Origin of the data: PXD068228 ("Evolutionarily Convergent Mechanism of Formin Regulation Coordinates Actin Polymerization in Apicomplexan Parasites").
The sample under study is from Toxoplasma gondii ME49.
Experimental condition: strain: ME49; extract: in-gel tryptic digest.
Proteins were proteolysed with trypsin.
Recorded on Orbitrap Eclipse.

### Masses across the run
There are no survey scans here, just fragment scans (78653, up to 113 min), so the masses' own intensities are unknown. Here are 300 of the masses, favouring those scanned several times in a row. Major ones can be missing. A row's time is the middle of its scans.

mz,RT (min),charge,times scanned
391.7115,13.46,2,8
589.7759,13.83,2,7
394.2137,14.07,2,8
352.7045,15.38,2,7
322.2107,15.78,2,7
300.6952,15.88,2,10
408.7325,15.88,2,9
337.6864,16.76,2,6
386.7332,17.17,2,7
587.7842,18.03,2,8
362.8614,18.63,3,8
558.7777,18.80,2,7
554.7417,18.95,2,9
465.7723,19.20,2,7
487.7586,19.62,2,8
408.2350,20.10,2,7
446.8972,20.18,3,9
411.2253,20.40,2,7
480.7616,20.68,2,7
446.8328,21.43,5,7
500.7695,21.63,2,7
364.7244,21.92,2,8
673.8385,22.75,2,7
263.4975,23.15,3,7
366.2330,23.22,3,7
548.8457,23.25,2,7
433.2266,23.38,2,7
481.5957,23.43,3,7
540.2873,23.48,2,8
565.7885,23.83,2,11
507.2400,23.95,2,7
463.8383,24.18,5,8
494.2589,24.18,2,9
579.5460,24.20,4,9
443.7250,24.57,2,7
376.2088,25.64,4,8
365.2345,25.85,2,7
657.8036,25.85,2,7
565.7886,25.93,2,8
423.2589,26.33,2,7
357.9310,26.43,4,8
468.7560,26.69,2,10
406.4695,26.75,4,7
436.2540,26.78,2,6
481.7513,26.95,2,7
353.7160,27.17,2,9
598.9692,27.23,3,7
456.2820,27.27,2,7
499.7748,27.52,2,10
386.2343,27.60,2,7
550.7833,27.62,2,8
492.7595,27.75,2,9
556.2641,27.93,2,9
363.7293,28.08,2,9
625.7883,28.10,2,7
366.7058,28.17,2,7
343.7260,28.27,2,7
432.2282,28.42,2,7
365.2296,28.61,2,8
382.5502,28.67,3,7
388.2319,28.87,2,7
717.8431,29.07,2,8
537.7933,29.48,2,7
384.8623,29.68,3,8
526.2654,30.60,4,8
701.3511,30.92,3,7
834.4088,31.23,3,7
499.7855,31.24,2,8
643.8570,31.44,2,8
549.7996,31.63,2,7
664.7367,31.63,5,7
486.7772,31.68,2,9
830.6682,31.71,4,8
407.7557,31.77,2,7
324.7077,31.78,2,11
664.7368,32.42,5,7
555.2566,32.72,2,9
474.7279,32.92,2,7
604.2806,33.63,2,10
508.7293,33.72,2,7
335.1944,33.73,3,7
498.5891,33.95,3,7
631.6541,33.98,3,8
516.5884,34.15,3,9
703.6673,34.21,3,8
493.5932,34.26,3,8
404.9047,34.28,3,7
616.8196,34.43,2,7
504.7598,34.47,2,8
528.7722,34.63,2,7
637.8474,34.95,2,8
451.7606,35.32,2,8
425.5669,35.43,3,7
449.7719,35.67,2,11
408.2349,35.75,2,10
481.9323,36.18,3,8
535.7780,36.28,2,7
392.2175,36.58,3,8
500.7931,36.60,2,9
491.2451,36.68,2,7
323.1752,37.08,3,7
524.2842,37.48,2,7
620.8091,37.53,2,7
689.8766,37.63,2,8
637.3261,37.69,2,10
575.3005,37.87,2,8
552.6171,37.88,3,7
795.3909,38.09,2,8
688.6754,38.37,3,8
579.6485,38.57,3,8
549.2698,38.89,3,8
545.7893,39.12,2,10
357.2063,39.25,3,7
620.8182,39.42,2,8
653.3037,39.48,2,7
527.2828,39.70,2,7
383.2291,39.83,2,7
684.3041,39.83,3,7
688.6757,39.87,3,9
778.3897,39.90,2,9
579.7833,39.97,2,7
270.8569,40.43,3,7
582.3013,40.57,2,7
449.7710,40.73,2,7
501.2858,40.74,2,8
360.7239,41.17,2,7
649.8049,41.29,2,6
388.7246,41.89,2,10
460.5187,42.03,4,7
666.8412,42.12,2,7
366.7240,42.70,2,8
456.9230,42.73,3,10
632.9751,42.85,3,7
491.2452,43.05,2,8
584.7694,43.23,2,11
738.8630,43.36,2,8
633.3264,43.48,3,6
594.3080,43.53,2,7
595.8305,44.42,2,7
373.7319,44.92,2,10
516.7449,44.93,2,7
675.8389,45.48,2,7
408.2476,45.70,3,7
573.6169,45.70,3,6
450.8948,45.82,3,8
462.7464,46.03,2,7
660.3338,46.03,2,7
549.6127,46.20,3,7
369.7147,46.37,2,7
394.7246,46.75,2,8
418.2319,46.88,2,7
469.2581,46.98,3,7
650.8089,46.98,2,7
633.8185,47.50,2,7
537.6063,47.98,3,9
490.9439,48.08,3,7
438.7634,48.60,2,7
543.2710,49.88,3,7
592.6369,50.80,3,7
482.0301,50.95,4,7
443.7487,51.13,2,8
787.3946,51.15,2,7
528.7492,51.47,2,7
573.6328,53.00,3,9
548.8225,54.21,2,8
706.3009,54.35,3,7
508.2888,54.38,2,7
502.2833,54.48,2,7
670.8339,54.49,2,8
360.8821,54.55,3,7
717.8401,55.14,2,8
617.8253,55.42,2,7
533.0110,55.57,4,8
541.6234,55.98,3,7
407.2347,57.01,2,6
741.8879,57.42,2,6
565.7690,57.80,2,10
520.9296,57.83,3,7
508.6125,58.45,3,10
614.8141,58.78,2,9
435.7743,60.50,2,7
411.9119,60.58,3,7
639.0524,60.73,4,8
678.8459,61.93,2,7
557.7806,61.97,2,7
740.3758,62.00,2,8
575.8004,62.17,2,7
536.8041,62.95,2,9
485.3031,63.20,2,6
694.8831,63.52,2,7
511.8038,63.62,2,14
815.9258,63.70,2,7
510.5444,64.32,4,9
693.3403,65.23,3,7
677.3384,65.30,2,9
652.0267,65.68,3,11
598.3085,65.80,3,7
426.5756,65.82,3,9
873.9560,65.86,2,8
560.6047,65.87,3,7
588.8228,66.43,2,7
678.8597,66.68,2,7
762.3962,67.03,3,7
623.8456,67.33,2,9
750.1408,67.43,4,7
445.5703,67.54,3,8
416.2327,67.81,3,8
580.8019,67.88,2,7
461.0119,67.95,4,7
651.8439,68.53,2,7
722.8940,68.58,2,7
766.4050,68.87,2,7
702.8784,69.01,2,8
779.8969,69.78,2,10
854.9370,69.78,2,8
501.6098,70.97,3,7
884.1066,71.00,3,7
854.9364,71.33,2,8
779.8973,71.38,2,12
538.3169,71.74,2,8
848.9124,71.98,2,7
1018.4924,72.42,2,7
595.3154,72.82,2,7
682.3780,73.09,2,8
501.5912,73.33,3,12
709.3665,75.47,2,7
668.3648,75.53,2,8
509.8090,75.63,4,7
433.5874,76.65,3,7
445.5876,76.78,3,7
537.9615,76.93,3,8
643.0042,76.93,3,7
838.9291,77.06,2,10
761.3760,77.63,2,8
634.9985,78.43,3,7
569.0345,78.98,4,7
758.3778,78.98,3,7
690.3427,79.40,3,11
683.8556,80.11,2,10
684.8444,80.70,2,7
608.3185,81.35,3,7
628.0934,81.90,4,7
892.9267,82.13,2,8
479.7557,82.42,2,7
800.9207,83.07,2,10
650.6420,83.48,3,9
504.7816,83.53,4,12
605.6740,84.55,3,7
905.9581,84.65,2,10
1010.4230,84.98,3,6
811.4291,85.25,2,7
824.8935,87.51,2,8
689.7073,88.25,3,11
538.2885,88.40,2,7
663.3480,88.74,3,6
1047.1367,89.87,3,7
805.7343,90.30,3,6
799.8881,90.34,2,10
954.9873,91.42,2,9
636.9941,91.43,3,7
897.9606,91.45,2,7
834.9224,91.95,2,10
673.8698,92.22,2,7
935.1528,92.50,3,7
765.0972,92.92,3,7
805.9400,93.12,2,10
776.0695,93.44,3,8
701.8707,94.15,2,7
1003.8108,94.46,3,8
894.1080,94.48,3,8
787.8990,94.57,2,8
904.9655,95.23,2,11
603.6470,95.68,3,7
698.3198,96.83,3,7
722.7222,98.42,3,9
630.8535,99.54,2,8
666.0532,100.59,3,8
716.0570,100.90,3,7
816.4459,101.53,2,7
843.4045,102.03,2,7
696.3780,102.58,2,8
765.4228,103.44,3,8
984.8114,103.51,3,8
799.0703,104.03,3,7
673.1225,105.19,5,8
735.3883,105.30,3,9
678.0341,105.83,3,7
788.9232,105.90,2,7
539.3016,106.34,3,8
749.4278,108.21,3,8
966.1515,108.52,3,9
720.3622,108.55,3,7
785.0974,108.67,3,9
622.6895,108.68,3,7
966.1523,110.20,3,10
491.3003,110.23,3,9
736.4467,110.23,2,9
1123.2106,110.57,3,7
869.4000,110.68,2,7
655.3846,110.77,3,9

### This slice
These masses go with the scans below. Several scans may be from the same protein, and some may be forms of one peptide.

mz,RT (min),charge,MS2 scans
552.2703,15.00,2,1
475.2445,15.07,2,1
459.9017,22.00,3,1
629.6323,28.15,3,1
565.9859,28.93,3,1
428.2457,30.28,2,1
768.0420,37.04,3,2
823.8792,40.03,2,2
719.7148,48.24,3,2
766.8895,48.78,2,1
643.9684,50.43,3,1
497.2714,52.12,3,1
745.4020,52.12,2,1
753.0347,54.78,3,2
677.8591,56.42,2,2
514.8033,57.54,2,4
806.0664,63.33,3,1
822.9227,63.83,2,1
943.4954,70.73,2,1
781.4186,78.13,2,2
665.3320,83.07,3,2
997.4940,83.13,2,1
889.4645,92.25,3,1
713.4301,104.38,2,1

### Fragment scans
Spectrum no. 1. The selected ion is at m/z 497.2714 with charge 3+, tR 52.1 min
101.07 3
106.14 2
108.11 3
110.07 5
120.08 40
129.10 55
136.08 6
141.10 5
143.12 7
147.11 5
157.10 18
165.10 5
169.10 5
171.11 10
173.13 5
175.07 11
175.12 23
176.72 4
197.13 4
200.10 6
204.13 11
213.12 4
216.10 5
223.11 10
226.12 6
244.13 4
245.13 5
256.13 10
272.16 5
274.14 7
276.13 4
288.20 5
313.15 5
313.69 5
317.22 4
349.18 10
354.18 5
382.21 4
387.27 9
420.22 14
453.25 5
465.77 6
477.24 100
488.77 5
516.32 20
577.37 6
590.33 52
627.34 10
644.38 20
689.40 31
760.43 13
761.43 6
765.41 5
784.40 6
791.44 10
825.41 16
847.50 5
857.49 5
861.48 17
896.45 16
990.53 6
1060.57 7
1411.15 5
Top hit: GVSSVAQTAVLGASSR
ID confidence: very strong, 99%
Could also be: none
Source protein: NLI interacting factor family phosphatase (TGME49_202550, S8F348)
Ion assignments: 175.12 -> y1; 349.18 -> y3; 420.22 -> y4; 477.24 -> y5; 590.33 -> y6; 689.40 -> y7; 760.43 -> y8; 861.48 -> y9; 1060.57 -> y11; 157.10 -> b2; 244.13 -> b3; 245.13 -> y2-17; 226.12 -> b3-18; 313.15 -> b4-18; 129.10 -> a2; 143.12 -> internal VA-28; 171.11 -> internal VA; 175.07 -> internal SS; 200.10 -> internal AQ; 216.10 -> internal GAS; 256.13 -> internal VSS-18; 274.14 -> internal VSS; 101.07 -> Imm-Q

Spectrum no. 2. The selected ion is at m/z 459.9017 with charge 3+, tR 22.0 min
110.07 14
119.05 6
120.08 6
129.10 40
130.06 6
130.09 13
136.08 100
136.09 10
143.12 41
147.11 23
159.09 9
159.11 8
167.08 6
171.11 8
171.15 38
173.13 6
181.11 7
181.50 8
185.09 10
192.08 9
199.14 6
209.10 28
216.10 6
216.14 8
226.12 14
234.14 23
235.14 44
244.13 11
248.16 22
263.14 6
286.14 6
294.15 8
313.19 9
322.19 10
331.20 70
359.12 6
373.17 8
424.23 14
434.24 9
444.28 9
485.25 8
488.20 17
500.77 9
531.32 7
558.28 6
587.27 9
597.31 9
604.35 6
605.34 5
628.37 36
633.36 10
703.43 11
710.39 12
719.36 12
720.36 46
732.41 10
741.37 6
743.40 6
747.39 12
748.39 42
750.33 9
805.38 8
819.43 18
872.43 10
Top hit: YVDKEDPSLPSK
ID confidence: very strong, 99%
Could also be: none
Source protein: NLI interacting factor family phosphatase (TGME49_202550, S8F348)
Ion assignments: 147.11 -> y1; 234.14 -> y2; 331.20 -> y3; 444.28 -> y4; 531.32 -> y5; 628.37 -> y6; 743.40 -> y7; 872.43 -> y8; 500.77 -> y9^2+; 558.28 -> y10^2+; 263.14 -> b2; 750.33 -> b6; 129.10 -> y1-18; 130.09 -> y1-17; 216.14 -> y2-18; 313.19 -> y3-18; 235.14 -> a2; 373.17 -> internal DKE; 488.20 -> internal DKED; 136.08 -> Imm-Y
Another precursor seems to contribute: AHLYWTK [z=2] - 209.10 -> b2; 248.16 -> y2; 322.19 -> b3; 485.25 -> b4; 597.31 -> y4; 710.39 -> y5

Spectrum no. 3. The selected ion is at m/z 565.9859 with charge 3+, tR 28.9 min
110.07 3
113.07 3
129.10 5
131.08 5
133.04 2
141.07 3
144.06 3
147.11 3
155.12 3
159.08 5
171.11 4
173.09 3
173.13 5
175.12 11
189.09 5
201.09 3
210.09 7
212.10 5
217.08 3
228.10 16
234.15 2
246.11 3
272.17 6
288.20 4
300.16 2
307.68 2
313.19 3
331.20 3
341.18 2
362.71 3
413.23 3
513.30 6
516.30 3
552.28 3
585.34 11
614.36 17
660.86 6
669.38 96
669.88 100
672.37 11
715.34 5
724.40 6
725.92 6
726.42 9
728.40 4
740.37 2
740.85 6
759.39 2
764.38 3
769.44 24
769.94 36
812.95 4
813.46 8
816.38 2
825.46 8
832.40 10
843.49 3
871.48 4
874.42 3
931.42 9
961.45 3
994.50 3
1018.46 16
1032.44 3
Top hit: ASSLPAK[+42.0470]SSPNPTQLR
ID confidence: moderate, 75%
Could also be: none
Source protein: NLI interacting factor family phosphatase (TGME49_202550, S8F348), if the peptide is right
Ion assignments: 175.12 -> y1; 288.20 -> y2; 614.36 -> y5; 307.68 -> y5^2+; 728.40 -> y6; 825.46 -> y7; 413.23 -> y7^2+; 585.34 -> y10^2+; 669.38 -> y12^2+; 725.92 -> y13^2+; 769.44 -> y14^2+; 812.95 -> y15^2+; 159.08 -> b2; 246.11 -> b3; 871.48 -> b9; 660.86 -> y12-17^2+; 141.07 -> b2-18; 228.10 -> b3-18; 341.18 -> b4-18; 131.08 -> a2; 843.49 -> a9; 212.10 -> internal PN; 513.30 -> internal PAK[+42.0470]SS; 669.88 -> y12^2+ isotope; 726.42 -> y13^2+ isotope; 769.94 -> y14^2+ isotope

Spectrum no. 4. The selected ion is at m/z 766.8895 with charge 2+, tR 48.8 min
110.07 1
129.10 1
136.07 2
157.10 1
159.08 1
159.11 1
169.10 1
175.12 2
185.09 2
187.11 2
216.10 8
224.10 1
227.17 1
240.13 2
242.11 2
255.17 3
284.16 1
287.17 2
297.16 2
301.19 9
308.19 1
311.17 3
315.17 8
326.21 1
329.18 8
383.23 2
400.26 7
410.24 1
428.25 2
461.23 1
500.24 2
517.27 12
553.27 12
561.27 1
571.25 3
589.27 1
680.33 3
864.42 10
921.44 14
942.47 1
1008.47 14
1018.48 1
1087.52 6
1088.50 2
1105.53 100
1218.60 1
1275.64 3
Top hit: VSAGLPSGPSYPSASR
ID confidence: very strong, 99%
Could also be: none
Source protein: NLI interacting factor family phosphatase (TGME49_202550, S8F348)
Ion assignments: 175.12 -> y1; 517.27 -> y5; 680.33 -> y6; 864.42 -> y8; 921.44 -> y9; 461.23 -> y9^2+; 1008.47 -> y10; 1105.53 -> y11; 553.27 -> y11^2+; 1218.60 -> y12; 1275.64 -> y13; 187.11 -> b2; 315.17 -> b4; 428.25 -> b5; 500.24 -> y5-17; 1087.52 -> y11-18; 1088.50 -> y11-17; 169.10 -> b2-18; 240.13 -> b3-18; 297.16 -> b4-18; 410.24 -> b5-18; 159.11 -> a2; 287.17 -> a4; 400.26 -> a5; 157.10 -> internal PS-28; 159.08 -> internal SA; 185.09 -> internal PS; 216.10 -> internal SAG; 224.10 -> internal PSG-18; 242.11 -> internal PSG; 329.18 -> internal SAGL; 136.07 -> Imm-Y

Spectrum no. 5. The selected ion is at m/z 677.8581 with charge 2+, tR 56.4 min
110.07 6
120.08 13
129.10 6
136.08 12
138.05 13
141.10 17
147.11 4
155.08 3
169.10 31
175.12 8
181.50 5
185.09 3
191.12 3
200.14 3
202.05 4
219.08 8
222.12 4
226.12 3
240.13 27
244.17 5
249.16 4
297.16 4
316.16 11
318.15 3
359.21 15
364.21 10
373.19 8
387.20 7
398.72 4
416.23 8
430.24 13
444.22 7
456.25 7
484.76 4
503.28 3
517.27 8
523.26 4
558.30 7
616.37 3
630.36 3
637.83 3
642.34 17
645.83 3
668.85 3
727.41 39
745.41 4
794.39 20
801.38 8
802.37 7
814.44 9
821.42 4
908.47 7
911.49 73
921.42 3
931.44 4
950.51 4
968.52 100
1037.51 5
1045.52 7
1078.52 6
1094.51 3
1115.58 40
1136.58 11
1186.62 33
Top hit: APAFGPSPLSPASR
ID confidence: very strong, 99%
Could also be: none
Source protein: NLI interacting factor family phosphatase (TGME49_202550, S8F348)
Ion assignments: 175.12 -> y1; 430.24 -> y4; 517.27 -> y5; 630.36 -> y6; 727.41 -> y7; 364.21 -> y7^2+; 814.44 -> y8; 911.49 -> y9; 456.25 -> y9^2+; 968.52 -> y10; 484.76 -> y10^2+; 1115.58 -> y11; 558.30 -> y11^2+; 1186.62 -> y12; 642.34 -> y13^2+; 169.10 -> b2; 240.13 -> b3; 387.20 -> b4; 444.22 -> b5; 316.16 -> y3-17; 398.72 -> y8-18^2+; 950.51 -> y10-18; 222.12 -> b3-18; 523.26 -> b6-18; 141.10 -> a2; 359.21 -> a4; 416.23 -> a5; 668.85 -> p-18^2+; 155.08 -> internal GP; 185.09 -> internal PS; 373.19 -> internal PAFG; 120.08 -> Imm-F

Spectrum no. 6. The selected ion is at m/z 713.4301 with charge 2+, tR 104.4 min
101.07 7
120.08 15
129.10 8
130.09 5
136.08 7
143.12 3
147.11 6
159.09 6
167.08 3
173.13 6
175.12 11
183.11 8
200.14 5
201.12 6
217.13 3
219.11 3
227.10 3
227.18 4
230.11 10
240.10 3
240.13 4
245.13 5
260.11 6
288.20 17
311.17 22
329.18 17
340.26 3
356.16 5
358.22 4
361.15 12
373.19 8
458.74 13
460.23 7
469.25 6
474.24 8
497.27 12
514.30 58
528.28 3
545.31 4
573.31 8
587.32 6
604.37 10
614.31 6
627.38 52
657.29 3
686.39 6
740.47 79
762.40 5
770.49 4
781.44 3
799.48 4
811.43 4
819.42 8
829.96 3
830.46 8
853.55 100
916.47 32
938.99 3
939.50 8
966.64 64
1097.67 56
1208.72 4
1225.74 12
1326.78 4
Top hit: VTQMLLLLPELR
ID confidence: very strong, 99%
Could also be: none
Source protein: NLI interacting factor family phosphatase (TGME49_202550, S8F348)
Ion assignments: 175.12 -> y1; 288.20 -> y2; 514.30 -> y4; 627.38 -> y5; 740.47 -> y6; 853.55 -> y7; 966.64 -> y8; 1097.67 -> y9; 1225.74 -> y10; 1326.78 -> y11; 201.12 -> b2; 329.18 -> b3; 460.23 -> b4; 573.31 -> b5; 686.39 -> b6; 799.48 -> b7; 497.27 -> y4-17; 1208.72 -> y10-17; 604.37 -> y10-18^2+; 183.11 -> b2-18; 311.17 -> b3-18; 173.13 -> a2; 545.31 -> a5; 227.10 -> internal PE; 227.18 -> internal LL; 230.11 -> internal TQ; 245.13 -> internal ML; 260.11 -> internal QM; 340.26 -> internal LLL; 358.22 -> internal MLL; 361.15 -> internal TQM; 373.19 -> internal QML; 474.24 -> internal TQML; 101.07 -> Imm-Q

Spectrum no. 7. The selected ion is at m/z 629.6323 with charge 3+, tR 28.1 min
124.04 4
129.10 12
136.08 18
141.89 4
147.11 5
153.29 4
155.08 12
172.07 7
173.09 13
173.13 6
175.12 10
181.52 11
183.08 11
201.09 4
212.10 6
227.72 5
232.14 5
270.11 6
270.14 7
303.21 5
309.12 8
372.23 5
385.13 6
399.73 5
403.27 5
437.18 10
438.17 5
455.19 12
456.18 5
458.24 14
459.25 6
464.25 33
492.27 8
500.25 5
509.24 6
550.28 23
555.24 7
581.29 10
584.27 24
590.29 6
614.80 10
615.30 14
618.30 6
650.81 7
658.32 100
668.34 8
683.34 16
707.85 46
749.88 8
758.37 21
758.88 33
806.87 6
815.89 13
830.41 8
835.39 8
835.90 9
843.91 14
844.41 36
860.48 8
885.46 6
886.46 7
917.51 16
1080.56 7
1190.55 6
Top hit: EAGNTVSEGDELARPGER
ID confidence: very strong, 99%
Could also be: none
Source protein: NLI interacting factor family phosphatase (TGME49_202550, S8F348)
Ion assignments: 175.12 -> y1; 458.24 -> y4; 399.73 -> y7^2+; 464.25 -> y8^2+; 550.28 -> y10^2+; 614.80 -> y11^2+; 658.32 -> y12^2+; 707.85 -> y13^2+; 758.37 -> y14^2+; 843.91 -> y16^2+; 201.09 -> b2; 668.34 -> y6-17; 806.87 -> y15-17^2+; 835.39 -> y16-17^2+; 183.08 -> b2-18; 455.19 -> b5-18; 456.18 -> b5-17; 555.24 -> b6-17; 173.09 -> a2; 155.08 -> internal PG; 172.07 -> internal GN; 615.30 -> y11^2+ isotope; 758.88 -> y14^2+ isotope; 835.90 -> y16-17^2+ isotope
Another precursor seems to contribute: KPGDDAVTM[+15.9949]GEGM[+15.9949]NYGSLEQQKK [z=4] - 147.11 -> y1; 403.27 -> y3; 584.27 -> b6; 683.34 -> b7; 860.48 -> y7; 917.51 -> y8; 1080.56 -> y9

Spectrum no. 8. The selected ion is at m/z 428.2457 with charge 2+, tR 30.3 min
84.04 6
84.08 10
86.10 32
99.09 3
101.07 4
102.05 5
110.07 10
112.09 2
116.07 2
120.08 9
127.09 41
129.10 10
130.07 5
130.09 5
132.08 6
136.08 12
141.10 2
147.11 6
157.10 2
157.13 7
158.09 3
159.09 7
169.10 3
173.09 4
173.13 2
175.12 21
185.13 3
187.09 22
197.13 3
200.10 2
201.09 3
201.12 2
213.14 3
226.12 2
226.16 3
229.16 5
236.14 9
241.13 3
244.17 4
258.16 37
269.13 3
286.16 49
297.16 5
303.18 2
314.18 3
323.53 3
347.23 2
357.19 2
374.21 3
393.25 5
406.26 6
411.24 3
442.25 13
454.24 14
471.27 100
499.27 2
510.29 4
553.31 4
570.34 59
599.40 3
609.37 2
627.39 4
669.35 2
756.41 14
Top hit: VWVPAQR
ID confidence: very strong, 99%
Could also be: none
Source protein: NLI interacting factor family phosphatase (TGME49_202550, S8F348)
Ion assignments: 175.12 -> y1; 303.18 -> y2; 374.21 -> y3; 471.27 -> y4; 236.14 -> y4^2+; 570.34 -> y5; 756.41 -> y6; 286.16 -> b2; 553.31 -> b5; 158.09 -> y1-17; 357.19 -> y3-17; 454.24 -> y4-17; 258.16 -> a2; 141.10 -> internal PA-28; 169.10 -> internal PA; 197.13 -> internal VP; 200.10 -> internal AQ; 297.16 -> internal PAQ; 84.04 -> Imm-Q-17; 101.07 -> Imm-Q; 112.09 -> Imm-R-17; 159.09 -> Imm-W

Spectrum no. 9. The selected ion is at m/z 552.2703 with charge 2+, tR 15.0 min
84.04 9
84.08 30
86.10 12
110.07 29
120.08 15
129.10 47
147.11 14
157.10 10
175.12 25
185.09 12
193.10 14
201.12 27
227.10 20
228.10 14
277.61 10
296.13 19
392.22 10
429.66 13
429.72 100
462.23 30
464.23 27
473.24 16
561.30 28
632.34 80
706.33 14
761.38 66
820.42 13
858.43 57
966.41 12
Top hit: ASSPEAVDATR
ID confidence: very strong, 99%
Could also be: none
Source protein: NLI interacting factor family phosphatase (TGME49_202550, S8F348)
Ion assignments: 175.12 -> y1; 462.23 -> y4; 561.30 -> y5; 632.34 -> y6; 761.38 -> y7; 858.43 -> y8; 429.72 -> y8^2+; 473.24 -> y9^2+; 464.23 -> y9-18^2+; 228.10 -> b3-18; 157.10 -> internal SP-28; 185.09 -> internal SP; 227.10 -> internal PE; 84.04 -> Imm-E-18

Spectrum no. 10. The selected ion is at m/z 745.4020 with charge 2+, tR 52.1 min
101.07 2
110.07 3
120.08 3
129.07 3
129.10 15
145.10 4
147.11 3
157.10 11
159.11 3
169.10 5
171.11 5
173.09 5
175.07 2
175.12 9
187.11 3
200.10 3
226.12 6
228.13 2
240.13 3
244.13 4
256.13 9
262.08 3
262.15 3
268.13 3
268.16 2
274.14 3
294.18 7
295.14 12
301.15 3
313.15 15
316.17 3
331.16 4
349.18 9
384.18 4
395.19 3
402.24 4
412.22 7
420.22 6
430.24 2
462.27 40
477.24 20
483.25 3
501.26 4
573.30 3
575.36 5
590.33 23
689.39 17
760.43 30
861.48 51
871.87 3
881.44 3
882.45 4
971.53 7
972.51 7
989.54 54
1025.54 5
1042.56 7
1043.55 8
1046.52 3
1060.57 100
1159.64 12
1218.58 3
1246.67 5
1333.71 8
Same neutral mass as scan 1, at another charge and at about the same time. Shared peaks include that scan's y3, y4, y5, y6, y7, y8, y9 and y11.
Top hit: GVSSVAQTAVLGASSR
ID confidence: very strong, 99%
Could also be: none
Source protein: NLI interacting factor family phosphatase (TGME49_202550, S8F348)
Ion assignments: 175.12 -> y1; 262.15 -> y2; 349.18 -> y3; 420.22 -> y4; 477.24 -> y5; 590.33 -> y6; 689.39 -> y7; 760.43 -> y8; 861.48 -> y9; 989.54 -> y10; 1060.57 -> y11; 1159.64 -> y12; 1246.67 -> y13; 1333.71 -> y14; 157.10 -> b2; 244.13 -> b3; 331.16 -> b4; 430.24 -> b5; 501.26 -> b6; 573.30 -> y6-17; 971.53 -> y10-18; 972.51 -> y10-17; 1042.56 -> y11-18; 1043.55 -> y11-17; 226.12 -> b3-18; 313.15 -> b4-18; 412.22 -> b5-18; 483.25 -> b6-18; 129.10 -> a2; 402.24 -> a5; 129.07 -> internal GA; 145.10 -> internal TA-28; 159.11 -> internal VS-28; 169.10 -> internal VS-18; 171.11 -> internal VA; 173.09 -> internal TA; 175.07 -> internal SS; 187.11 -> internal VS; 200.10 -> internal AQ; 256.13 -> internal VSS-18; 274.14 -> internal VSS; 301.15 -> internal AQT; 101.07 -> Imm-Q

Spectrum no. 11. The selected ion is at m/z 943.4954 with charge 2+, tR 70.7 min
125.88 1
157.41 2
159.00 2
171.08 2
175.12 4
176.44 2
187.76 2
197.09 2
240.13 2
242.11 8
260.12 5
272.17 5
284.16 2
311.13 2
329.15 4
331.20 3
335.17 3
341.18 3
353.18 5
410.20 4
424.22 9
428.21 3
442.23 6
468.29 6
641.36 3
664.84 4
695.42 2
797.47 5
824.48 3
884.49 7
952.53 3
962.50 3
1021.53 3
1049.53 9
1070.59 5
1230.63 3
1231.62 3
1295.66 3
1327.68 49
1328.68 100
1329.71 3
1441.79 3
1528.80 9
Top hit: TSAVSIPC[+57.0215]SVSPQLQGVR
ID confidence: strong, 90%
Could also be: none
Source protein: NLI interacting factor family phosphatase (TGME49_202550, S8F348)
Ion assignments: 175.12 -> y1; 797.47 -> y7; 884.49 -> y8; 1070.59 -> y10; 1230.63 -> y11; 1327.68 -> y12; 260.12 -> b3; 171.08 -> b2-18; 242.11 -> b3-18; 341.18 -> b4-18; 428.21 -> b5-18; 284.16 -> internal VSP; 1231.62 -> y11 isotope

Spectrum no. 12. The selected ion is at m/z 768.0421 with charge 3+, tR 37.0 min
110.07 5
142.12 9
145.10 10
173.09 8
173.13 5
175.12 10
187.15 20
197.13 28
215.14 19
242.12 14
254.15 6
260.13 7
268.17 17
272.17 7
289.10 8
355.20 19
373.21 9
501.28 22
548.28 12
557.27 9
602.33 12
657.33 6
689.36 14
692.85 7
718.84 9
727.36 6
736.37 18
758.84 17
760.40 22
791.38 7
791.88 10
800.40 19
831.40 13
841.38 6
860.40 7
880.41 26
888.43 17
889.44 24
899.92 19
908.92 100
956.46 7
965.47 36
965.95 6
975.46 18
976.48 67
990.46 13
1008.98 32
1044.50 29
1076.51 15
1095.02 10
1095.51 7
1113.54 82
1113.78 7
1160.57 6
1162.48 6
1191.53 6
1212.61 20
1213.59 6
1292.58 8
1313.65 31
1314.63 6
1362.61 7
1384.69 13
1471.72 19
Top hit: LTASLGC[+57.0215]QSATVHSEASTPTQR
ID confidence: very strong, 99%
Could also be: none
Source protein: NLI interacting factor family phosphatase (TGME49_202550, S8F348)
Ion assignments: 175.12 -> y1; 501.28 -> y4; 602.33 -> y5; 689.36 -> y6; 760.40 -> y7; 889.44 -> y8; 976.48 -> y9; 1113.54 -> y10; 557.27 -> y10^2+; 1212.61 -> y11; 1313.65 -> y12; 657.33 -> y12^2+; 1384.69 -> y13; 692.85 -> y13^2+; 1471.72 -> y14; 736.37 -> y14^2+; 800.40 -> y15^2+; 880.41 -> y16^2+; 908.92 -> y17^2+; 965.47 -> y18^2+; 1008.98 -> y19^2+; 1044.50 -> y20^2+; 1095.02 -> y21^2+; 215.14 -> b2; 373.21 -> b4; 831.40 -> b8; 727.36 -> y14-18^2+; 791.38 -> y15-18^2+; 791.88 -> y15-17^2+; 899.92 -> y17-18^2+; 956.46 -> y18-18^2+; 197.13 -> b2-18; 268.17 -> b3-18; 355.20 -> b4-18; 187.15 -> a2; 145.10 -> internal TA-28; 173.09 -> internal TA; 242.12 -> internal TAS-18; 260.13 -> internal TAS; 289.10 -> internal C[+57.0215]Q; 110.07 -> Imm-H

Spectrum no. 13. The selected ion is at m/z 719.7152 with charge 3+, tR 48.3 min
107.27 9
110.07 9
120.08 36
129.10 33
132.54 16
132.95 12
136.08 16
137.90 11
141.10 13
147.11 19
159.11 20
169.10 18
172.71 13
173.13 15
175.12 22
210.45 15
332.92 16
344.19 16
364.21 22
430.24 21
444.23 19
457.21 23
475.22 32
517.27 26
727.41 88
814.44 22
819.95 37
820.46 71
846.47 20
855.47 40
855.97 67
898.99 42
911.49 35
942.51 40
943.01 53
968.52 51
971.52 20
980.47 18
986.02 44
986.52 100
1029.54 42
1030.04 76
Relative to scan 5, this peptide measures about 802.42 Da heavier. The peaks in common include scan 5's y1, y4, y5, y7, y7^2+, y8, y9 and y10. Shifted by that mass: scan 5's b2 to 971.52 (b11 here).
Top hit: VSSSSAGGK[+42.0470]APAFGPSPLSPASR
ID confidence: moderate, 80%
Could also be: none
Source protein: NLI interacting factor family phosphatase (TGME49_202550, S8F348), if the peptide is right
Ion assignments: 175.12 -> y1; 430.24 -> y4; 517.27 -> y5; 727.41 -> y7; 364.21 -> y7^2+; 814.44 -> y8; 911.49 -> y9; 968.52 -> y10; 819.95 -> y17^2+; 855.47 -> y18^2+; 898.99 -> y19^2+; 942.51 -> y20^2+; 986.02 -> y21^2+; 1029.54 -> y22^2+; 971.52 -> b11; 846.47 -> y18-18^2+; 169.10 -> b2-18; 159.11 -> a2; 120.08 -> Imm-F; 820.46 -> y17^2+ isotope; 855.97 -> y18^2+ isotope; 943.01 -> y20^2+ isotope; 986.52 -> y21^2+ isotope; 1030.04 -> y22^2+ isotope

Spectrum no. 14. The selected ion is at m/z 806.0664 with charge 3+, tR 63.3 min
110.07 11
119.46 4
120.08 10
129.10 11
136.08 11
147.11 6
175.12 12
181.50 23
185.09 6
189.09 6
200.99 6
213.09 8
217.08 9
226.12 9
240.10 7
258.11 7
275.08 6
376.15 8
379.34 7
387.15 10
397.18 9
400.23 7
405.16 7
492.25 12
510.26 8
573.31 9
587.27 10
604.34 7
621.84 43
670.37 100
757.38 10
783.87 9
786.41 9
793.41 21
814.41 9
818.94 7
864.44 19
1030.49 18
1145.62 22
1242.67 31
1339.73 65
Top hit: TSSEYPDPSLPPPALAGGAAHPGAR
ID confidence: strong, 90%
Could also be: none
Source protein: NLI interacting factor family phosphatase (TGME49_202550, S8F348)
Ion assignments: 175.12 -> y1; 400.23 -> y4; 793.41 -> y9; 864.44 -> y10; 1145.62 -> y13; 573.31 -> y13^2+; 1242.67 -> y14; 621.84 -> y14^2+; 1339.73 -> y15; 670.37 -> y15^2+; 818.94 -> y18^2+; 189.09 -> b2; 405.16 -> b4; 258.11 -> b3-18; 387.15 -> b4-18; 185.09 -> internal PS; 213.09 -> internal PD; 217.08 -> internal SE; 226.12 -> internal PGA; 510.26 -> internal PDPSL; 110.07 -> Imm-H; 136.08 -> Imm-Y

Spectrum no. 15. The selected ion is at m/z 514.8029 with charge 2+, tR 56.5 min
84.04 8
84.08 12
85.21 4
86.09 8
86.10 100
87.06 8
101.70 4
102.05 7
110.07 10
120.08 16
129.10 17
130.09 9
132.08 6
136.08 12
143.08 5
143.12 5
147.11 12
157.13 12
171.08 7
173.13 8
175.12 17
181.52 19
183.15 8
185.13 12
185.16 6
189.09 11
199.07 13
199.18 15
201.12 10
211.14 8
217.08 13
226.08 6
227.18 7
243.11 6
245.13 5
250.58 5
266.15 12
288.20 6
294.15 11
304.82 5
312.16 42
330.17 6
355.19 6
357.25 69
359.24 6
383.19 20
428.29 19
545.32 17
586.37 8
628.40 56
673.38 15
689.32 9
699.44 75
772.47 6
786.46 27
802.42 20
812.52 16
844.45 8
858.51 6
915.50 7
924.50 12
Top hit: ESLALSAPLK
ID confidence: very strong, 99%
Could also be: none
Source protein: NLI interacting factor family phosphatase (TGME49_202550, S8F348)
Ion assignments: 147.11 -> y1; 357.25 -> y3; 428.29 -> y4; 628.40 -> y6; 699.44 -> y7; 812.52 -> y8; 217.08 -> b2; 330.17 -> b3; 129.10 -> y1-18; 130.09 -> y1-17; 199.07 -> b2-18; 312.16 -> b3-18; 383.19 -> b4-18; 102.05 -> a1; 189.09 -> a2; 157.13 -> internal LA-28; 173.13 -> internal SL-28; 183.15 -> internal PL-28; 185.13 -> internal LA; 201.12 -> internal SL; 211.14 -> internal PL; 84.04 -> Imm-E-18; 84.08 -> Imm-K-17; 86.10 -> Imm-L/I
Another precursor seems to contribute: NQLQWALR [z=2] - 175.12 -> y1; 243.11 -> b2; 288.20 -> y2; 359.24 -> y3; 545.32 -> y4; 673.38 -> y5; 786.46 -> y6

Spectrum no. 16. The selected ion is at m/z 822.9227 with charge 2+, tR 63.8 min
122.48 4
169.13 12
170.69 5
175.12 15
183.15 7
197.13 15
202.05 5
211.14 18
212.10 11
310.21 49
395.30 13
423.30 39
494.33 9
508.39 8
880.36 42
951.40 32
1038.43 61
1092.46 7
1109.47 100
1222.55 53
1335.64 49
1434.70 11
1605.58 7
Top hit: LPVLLASAGNESAC[+57.0215]SR
ID confidence: very strong, 99%
Could also be: none
Source protein: NLI interacting factor family phosphatase (TGME49_202550, S8F348)
Ion assignments: 175.12 -> y1; 880.36 -> y8; 951.40 -> y9; 1038.43 -> y10; 1109.47 -> y11; 1222.55 -> y12; 1335.64 -> y13; 1434.70 -> y14; 211.14 -> b2; 310.21 -> b3; 423.30 -> b4; 183.15 -> a2; 395.30 -> a4; 169.13 -> internal PV-28; 197.13 -> internal PV; 494.33 -> internal PVLLA

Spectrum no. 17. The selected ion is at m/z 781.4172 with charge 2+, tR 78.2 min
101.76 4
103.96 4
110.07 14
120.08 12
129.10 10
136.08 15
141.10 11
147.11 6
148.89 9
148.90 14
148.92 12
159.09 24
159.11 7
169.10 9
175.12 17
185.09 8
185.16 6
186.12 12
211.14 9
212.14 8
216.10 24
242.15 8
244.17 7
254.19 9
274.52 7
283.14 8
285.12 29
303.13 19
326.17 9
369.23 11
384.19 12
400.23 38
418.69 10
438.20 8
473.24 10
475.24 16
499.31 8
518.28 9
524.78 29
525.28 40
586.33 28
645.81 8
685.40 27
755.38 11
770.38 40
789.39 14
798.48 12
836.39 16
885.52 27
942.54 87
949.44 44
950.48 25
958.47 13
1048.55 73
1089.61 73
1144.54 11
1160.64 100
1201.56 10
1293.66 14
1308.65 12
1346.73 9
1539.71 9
Top hit: TNSVAFGSLVSVPGAR
ID confidence: very strong, 99%
Could also be: none
Source protein: NLI interacting factor family phosphatase (TGME49_202550, S8F348)
Ion assignments: 175.12 -> y1; 400.23 -> y4; 586.33 -> y6; 685.40 -> y7; 798.48 -> y8; 885.52 -> y9; 942.54 -> y10; 1089.61 -> y11; 1160.64 -> y12; 216.10 -> b2; 303.13 -> b3; 473.24 -> b5; 285.12 -> b3-18; 384.19 -> b4-18; 120.08 -> Imm-F
Another precursor seems to contribute: SSWGWSTPPDQWK [z=2] - 147.11 -> y1; 770.38 -> y6; 958.47 -> y8; 1144.54 -> y9; 1201.56 -> y10

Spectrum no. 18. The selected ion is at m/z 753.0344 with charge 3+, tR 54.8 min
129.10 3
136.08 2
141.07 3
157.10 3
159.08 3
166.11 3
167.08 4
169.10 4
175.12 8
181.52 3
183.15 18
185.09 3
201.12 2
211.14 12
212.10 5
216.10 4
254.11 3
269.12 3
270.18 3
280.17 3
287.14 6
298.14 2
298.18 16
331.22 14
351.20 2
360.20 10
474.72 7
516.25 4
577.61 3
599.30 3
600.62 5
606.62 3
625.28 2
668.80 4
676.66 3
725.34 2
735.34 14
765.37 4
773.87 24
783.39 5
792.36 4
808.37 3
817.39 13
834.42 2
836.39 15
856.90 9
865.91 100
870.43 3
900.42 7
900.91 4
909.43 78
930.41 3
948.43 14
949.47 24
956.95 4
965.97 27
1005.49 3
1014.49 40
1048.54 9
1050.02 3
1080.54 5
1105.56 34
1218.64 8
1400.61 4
Top hit: ASAPLSPSPLSSVDC[+57.0215]GPSTDRR
ID confidence: very strong, 99%
Could also be: none
Source protein: NLI interacting factor family phosphatase (TGME49_202550, S8F348)
Ion assignments: 175.12 -> y1; 331.22 -> y2; 166.11 -> y2^2+; 948.43 -> y8; 474.72 -> y8^2+; 625.28 -> y11^2+; 668.80 -> y12^2+; 725.34 -> y13^2+; 773.87 -> y14^2+; 817.39 -> y15^2+; 865.91 -> y16^2+; 909.43 -> y17^2+; 965.97 -> y18^2+; 1014.49 -> y19^2+; 676.66 -> y19^3+; 1050.02 -> y20^2+; 159.08 -> b2; 930.41 -> y8-18; 808.37 -> y15-18^2+; 856.90 -> y16-18^2+; 900.42 -> y17-18^2+; 900.91 -> y17-17^2+; 956.95 -> y18-18^2+; 1005.49 -> y19-18^2+; 141.07 -> b2-18; 212.10 -> b3-18; 157.10 -> internal SP-28; 167.08 -> internal SP-18; 169.10 -> internal AP; 183.15 -> internal PL-28; 185.09 -> internal SP; 201.12 -> internal LS; 211.14 -> internal PL; 280.17 -> internal PLS-18; 298.18 -> internal PLS; 599.30 -> internal PLSSVD

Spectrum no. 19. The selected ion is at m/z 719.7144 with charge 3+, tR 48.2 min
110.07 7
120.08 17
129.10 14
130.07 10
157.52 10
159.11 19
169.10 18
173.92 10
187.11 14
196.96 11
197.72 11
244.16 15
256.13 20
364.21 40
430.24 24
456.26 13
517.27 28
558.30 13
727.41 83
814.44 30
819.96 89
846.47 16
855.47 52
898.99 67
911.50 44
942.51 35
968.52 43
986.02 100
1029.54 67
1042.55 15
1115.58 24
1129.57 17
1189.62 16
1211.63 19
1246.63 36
Relative to scan 5, the neutral mass is about 802.42 Da heavier. The peaks in common include scan 5's y7, y7^2+, y8, y9, y9^2+, y10, y11 and y11^2+. Moved by the same mass: that scan's b3 to 1042.55 (b12 here), b4 to 1189.62 (b13 here), b5 to 1246.63 (b14 here).
Top hit: VSSSSAGGK[+42.0470]APAFGPSPLSPASR
ID confidence: moderate, 80%
Could also be: none
Source protein: NLI interacting factor family phosphatase (TGME49_202550, S8F348), if the peptide is right
Ion assignments: 430.24 -> y4; 517.27 -> y5; 727.41 -> y7; 364.21 -> y7^2+; 814.44 -> y8; 911.50 -> y9; 456.26 -> y9^2+; 968.52 -> y10; 1115.58 -> y11; 558.30 -> y11^2+; 819.96 -> y17^2+; 855.47 -> y18^2+; 898.99 -> y19^2+; 942.51 -> y20^2+; 986.02 -> y21^2+; 1029.54 -> y22^2+; 187.11 -> b2; 1042.55 -> b12; 1189.62 -> b13; 1246.63 -> b14; 846.47 -> y18-18^2+; 169.10 -> b2-18; 256.13 -> b3-18; 159.11 -> a2; 120.08 -> Imm-F

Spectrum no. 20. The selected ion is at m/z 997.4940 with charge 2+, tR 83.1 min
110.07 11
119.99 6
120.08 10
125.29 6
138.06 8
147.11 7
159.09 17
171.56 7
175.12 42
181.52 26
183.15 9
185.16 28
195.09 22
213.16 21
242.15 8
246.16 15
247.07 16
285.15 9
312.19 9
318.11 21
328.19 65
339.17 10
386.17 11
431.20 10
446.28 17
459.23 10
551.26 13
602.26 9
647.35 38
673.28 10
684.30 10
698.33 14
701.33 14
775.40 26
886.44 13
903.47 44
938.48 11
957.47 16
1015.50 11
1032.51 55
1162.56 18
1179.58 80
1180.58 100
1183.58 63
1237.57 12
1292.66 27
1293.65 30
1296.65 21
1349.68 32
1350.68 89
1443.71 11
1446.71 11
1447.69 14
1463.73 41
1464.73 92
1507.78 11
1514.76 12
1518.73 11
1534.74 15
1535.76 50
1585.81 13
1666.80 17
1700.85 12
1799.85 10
Top hit: GHVDAAFLPESFYLSQGR
ID confidence: very strong, 98%
Could also be: none
Source protein: NLI interacting factor family phosphatase (TGME49_202550, S8F348)
Ion assignments: 175.12 -> y1; 957.47 -> y8; 1183.58 -> y10; 1296.65 -> y11; 1443.71 -> y12; 1514.76 -> y13; 1585.81 -> y14; 1700.85 -> y15; 195.09 -> b2; 551.26 -> b6; 698.33 -> b7; 110.07 -> Imm-H; 120.08 -> Imm-F
Another precursor seems to contribute: VLDMANGLFEQQSNSLAR [z=2] - 213.16 -> b2; 246.16 -> y2; 328.19 -> b3; 459.23 -> b4; 647.35 -> y6; 701.33 -> b7; 775.40 -> y7; 903.47 -> y8; 1032.51 -> y9; 1179.58 -> y10; 1292.66 -> y11; 1349.68 -> y12; 1463.73 -> y13

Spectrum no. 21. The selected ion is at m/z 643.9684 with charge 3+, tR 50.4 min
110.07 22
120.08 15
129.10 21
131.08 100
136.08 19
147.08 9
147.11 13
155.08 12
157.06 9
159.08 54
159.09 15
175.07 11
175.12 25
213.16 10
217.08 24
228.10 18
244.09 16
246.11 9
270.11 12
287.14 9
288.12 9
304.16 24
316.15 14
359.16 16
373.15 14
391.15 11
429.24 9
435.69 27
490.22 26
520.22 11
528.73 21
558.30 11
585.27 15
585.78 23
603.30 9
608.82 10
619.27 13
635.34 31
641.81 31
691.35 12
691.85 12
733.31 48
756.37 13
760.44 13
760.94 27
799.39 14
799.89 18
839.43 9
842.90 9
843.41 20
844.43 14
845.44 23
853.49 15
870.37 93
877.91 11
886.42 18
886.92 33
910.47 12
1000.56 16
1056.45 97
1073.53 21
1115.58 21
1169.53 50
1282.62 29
Top hit: SASSSEVLLWHNEGEER
ID confidence: very strong, 99%
Could also be: none
Source protein: NLI interacting factor family phosphatase (TGME49_202550, S8F348)
Ion assignments: 175.12 -> y1; 304.16 -> y2; 490.22 -> y4; 619.27 -> y5; 733.31 -> y6; 870.37 -> y7; 435.69 -> y7^2+; 1056.45 -> y8; 528.73 -> y8^2+; 1169.53 -> y9; 585.27 -> y9^2+; 1282.62 -> y10; 641.81 -> y10^2+; 691.35 -> y11^2+; 799.39 -> y13^2+; 842.90 -> y14^2+; 886.42 -> y15^2+; 159.08 -> b2; 246.11 -> b3; 287.14 -> y2-17; 520.22 -> y8-17^2+; 877.91 -> y15-17^2+; 228.10 -> b3-18; 131.08 -> a2; 147.08 -> internal SS-28; 157.06 -> internal SS-18; 175.07 -> internal SS; 213.16 -> internal VL; 217.08 -> internal SE; 244.09 -> internal NE; 316.15 -> internal SEV; 391.15 -> internal SSSE; 429.24 -> internal SEVL; 110.07 -> Imm-H; 159.09 -> Imm-W; 691.85 -> y11^2+ isotope; 799.89 -> y13^2+ isotope

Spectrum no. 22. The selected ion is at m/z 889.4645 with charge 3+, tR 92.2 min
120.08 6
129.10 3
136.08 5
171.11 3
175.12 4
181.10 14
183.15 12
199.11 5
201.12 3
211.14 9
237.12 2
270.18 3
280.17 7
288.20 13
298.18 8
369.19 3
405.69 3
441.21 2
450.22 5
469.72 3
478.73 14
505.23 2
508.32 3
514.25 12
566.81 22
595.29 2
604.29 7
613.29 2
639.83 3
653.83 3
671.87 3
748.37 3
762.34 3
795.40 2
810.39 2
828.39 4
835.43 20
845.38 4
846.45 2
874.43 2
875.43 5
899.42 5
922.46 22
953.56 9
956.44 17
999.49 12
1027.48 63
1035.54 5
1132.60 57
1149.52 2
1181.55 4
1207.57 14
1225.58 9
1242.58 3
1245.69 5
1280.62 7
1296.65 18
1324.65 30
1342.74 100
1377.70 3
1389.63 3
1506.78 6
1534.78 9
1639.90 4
Top hit: RPDAETTGAGAPTVPLPLSPTSFDLR
ID confidence: very strong, 99%
Could also be: none
Source protein: NLI interacting factor family phosphatase (TGME49_202550, S8F348)
Ion assignments: 175.12 -> y1; 288.20 -> y2; 835.43 -> y7; 922.46 -> y8; 1035.54 -> y9; 1132.60 -> y10; 566.81 -> y10^2+; 1245.69 -> y11; 1342.74 -> y12; 671.87 -> y12^2+; 1639.90 -> y15; 369.19 -> b3; 828.39 -> b8; 899.42 -> b9; 450.22 -> b9^2+; 956.44 -> b10; 478.73 -> b10^2+; 1027.48 -> b11; 514.25 -> b11^2+; 1225.58 -> b13; 613.29 -> b13^2+; 1324.65 -> b14; 1534.78 -> b16; 405.69 -> b8-18^2+; 441.21 -> b9-18^2+; 469.72 -> b10-18^2+; 1207.57 -> b13-18; 604.29 -> b13-18^2+; 653.83 -> b14-18^2+; 999.49 -> a11; 1296.65 -> a14; 171.11 -> internal PT-28; 181.10 -> internal PT-18; 183.15 -> internal PL-28; 199.11 -> internal PT; 201.12 -> internal TV; 211.14 -> internal PL; 280.17 -> internal PTV-18; 298.18 -> internal PTV; 508.32 -> internal PTVPL; 120.08 -> Imm-F

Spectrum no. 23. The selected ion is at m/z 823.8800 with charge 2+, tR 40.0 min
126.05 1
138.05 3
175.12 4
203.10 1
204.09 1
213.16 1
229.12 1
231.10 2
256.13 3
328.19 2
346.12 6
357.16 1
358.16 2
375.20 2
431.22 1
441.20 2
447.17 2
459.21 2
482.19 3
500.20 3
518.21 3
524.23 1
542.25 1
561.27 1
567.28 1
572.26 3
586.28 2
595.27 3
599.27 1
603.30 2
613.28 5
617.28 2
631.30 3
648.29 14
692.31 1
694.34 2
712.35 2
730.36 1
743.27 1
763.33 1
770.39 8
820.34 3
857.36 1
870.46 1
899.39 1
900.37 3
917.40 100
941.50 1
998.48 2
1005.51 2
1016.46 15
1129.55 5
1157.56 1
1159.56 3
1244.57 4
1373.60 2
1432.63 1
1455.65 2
Top hit: ATTEDLVPGDSGEAER
ID confidence: very strong, 99%
Could also be: none
Source protein: NLI interacting factor family phosphatase (TGME49_202550, S8F348)
Ion assignments: 175.12 -> y1; 375.20 -> y3; 561.27 -> y5; 648.29 -> y6; 763.33 -> y7; 820.34 -> y8; 917.40 -> y9; 459.21 -> y9^2+; 1016.46 -> y10; 1129.55 -> y11; 1244.57 -> y12; 1373.60 -> y13; 518.21 -> b5; 631.30 -> b6; 730.36 -> b7; 899.39 -> y9-18; 900.37 -> y9-17; 256.13 -> b3-18; 500.20 -> b5-18; 613.28 -> b6-18; 712.35 -> b7-18; 603.30 -> a6; 203.10 -> internal TT; 213.16 -> internal LV; 229.12 -> internal DL; 231.10 -> internal TE; 328.19 -> internal DLV; 346.12 -> internal TED; 358.16 -> internal EDL; 447.17 -> internal TTED

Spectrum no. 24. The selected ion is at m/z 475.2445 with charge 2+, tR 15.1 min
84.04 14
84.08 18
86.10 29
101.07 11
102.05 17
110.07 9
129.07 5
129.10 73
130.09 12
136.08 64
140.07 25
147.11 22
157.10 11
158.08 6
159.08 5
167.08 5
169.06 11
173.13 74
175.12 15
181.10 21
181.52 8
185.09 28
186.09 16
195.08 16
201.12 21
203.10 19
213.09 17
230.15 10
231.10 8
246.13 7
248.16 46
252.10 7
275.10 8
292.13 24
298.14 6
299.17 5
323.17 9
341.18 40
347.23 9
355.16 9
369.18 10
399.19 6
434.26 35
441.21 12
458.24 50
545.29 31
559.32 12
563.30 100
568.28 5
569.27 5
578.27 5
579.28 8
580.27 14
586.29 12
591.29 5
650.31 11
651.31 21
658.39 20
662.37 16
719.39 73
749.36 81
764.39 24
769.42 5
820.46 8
Top hit: ETGVESVTK
ID confidence: very strong, 99%
Could also be: none
Source protein: NLI interacting factor family phosphatase (TGME49_202550, S8F348)
Ion assignments: 147.11 -> y1; 248.16 -> y2; 347.23 -> y3; 434.26 -> y4; 563.30 -> y5; 662.37 -> y6; 719.39 -> y7; 231.10 -> b2; 129.10 -> y1-18; 130.09 -> y1-17; 230.15 -> y2-18; 545.29 -> y5-18; 213.09 -> b2-18; 369.18 -> b4-18; 102.05 -> a1; 203.10 -> a2; 84.04 -> Imm-E-18; 84.08 -> Imm-K-17

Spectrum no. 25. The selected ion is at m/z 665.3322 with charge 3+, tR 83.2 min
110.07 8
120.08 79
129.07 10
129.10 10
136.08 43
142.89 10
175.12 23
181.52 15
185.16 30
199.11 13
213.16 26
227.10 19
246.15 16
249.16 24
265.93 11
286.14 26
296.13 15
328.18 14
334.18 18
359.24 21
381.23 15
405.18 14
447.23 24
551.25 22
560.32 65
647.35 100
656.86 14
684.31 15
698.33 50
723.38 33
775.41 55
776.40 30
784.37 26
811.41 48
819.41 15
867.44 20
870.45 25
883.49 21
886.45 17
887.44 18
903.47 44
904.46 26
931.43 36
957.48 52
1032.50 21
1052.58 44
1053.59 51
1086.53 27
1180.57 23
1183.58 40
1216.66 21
The same neutral mass as scan 20, at another charge and at about the same time. Recurring here: scan 20's b6, b7, y1, y8 and y10.
Top hit: GHVDAAFLPESFYLSQGR
ID confidence: very strong, 99%
Could also be: none
Source protein: NLI interacting factor family phosphatase (TGME49_202550, S8F348)
Ion assignments: 175.12 -> y1; 447.23 -> y4; 560.32 -> y5; 723.38 -> y6; 870.45 -> y7; 957.48 -> y8; 1086.53 -> y9; 1183.58 -> y10; 551.25 -> b6; 698.33 -> b7; 811.41 -> b8; 286.14 -> internal VDA; 405.18 -> internal DAAF; 110.07 -> Imm-H; 120.08 -> Imm-F; 136.08 -> Imm-Y
Another precursor seems to contribute: VLDMANGLFEQQSNSLAR [z=3] - 213.16 -> b2; 246.15 -> y2; 359.24 -> y3; 647.35 -> y6; 775.41 -> y7; 903.47 -> y8

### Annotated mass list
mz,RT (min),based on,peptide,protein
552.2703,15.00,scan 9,ASSPEAVDATR,NLI interacting factor family phosphatase (S8F348)
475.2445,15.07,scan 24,ETGVESVTK,NLI interacting factor family phosphatase (S8F348)
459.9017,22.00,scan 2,YVDKEDPSLPSK,NLI interacting factor family phosphatase (S8F348)
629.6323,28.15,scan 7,EAGNTVSEGDELARPGER,NLI interacting factor family phosphatase (S8F348)
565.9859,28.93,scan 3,ASSLPAK[+42.0470]SSPNPTQLR (uncertain),"NLI interacting factor family phosphatase (S8F348), if the peptide is right"
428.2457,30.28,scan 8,VWVPAQR,NLI interacting factor family phosphatase (S8F348)
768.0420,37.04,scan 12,LTASLGC[+57.0215]QSATVHSEASTPTQR,NLI interacting factor family phosphatase (S8F348)
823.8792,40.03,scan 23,ATTEDLVPGDSGEAER,NLI interacting factor family phosphatase (S8F348)
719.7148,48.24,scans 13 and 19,VSSSSAGGK[+42.0470]APAFGPSPLSPASR (uncertain),"NLI interacting factor family phosphatase (S8F348), if the peptide is right"
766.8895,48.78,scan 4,VSAGLPSGPSYPSASR,NLI interacting factor family phosphatase (S8F348)
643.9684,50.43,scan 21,SASSSEVLLWHNEGEER,NLI interacting factor family phosphatase (S8F348)
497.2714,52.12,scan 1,GVSSVAQTAVLGASSR,NLI interacting factor family phosphatase (S8F348)
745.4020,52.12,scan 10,GVSSVAQTAVLGASSR,NLI interacting factor family phosphatase (S8F348)
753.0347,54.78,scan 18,ASAPLSPSPLSSVDC[+57.0215]GPSTDRR,NLI interacting factor family phosphatase (S8F348)
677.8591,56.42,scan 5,APAFGPSPLSPASR,NLI interacting factor family phosphatase (S8F348)
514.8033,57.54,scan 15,ESLALSAPLK,NLI interacting factor family phosphatase (S8F348)
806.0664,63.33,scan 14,TSSEYPDPSLPPPALAGGAAHPGAR,NLI interacting factor family phosphatase (S8F348)
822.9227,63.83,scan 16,LPVLLASAGNESAC[+57.0215]SR,NLI interacting factor family phosphatase (S8F348)
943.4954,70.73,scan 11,TSAVSIPC[+57.0215]SVSPQLQGVR,NLI interacting factor family phosphatase (S8F348)
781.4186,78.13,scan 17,TNSVAFGSLVSVPGAR,NLI interacting factor family phosphatase (S8F348)
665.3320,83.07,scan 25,GHVDAAFLPESFYLSQGR,NLI interacting factor family phosphatase (S8F348)
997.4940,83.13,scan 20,GHVDAAFLPESFYLSQGR,NLI interacting factor family phosphatase (S8F348)
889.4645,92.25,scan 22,RPDAETTGAGAPTVPLPLSPTSFDLR,NLI interacting factor family phosphatase (S8F348)
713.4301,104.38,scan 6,VTQMLLLLPELR,NLI interacting factor family phosphatase (S8F348)

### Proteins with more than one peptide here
- Scans 1, 2, 4, 5, 6, 7, 8, 9, 10, 11, 12, 14, 15, 16, 17, 18, 20, 21, 22, 23, 24 and 25: 20 peptides of NLI interacting factor family phosphatase (TGME49_202550, S8F348). These scans cover residues 289-304, 326-343, 355-380, 484-505, 646-656, 821-836, 885-902, 1002-1017, 1137-1161, 1512-1551, 1689-1705, 1756-1776, 1863-1878, 1909-1922, 2039-2060, 2068-2083 and 2155-2161 of its 2212 residues. Scans 3, 13 and 19 may belong here too.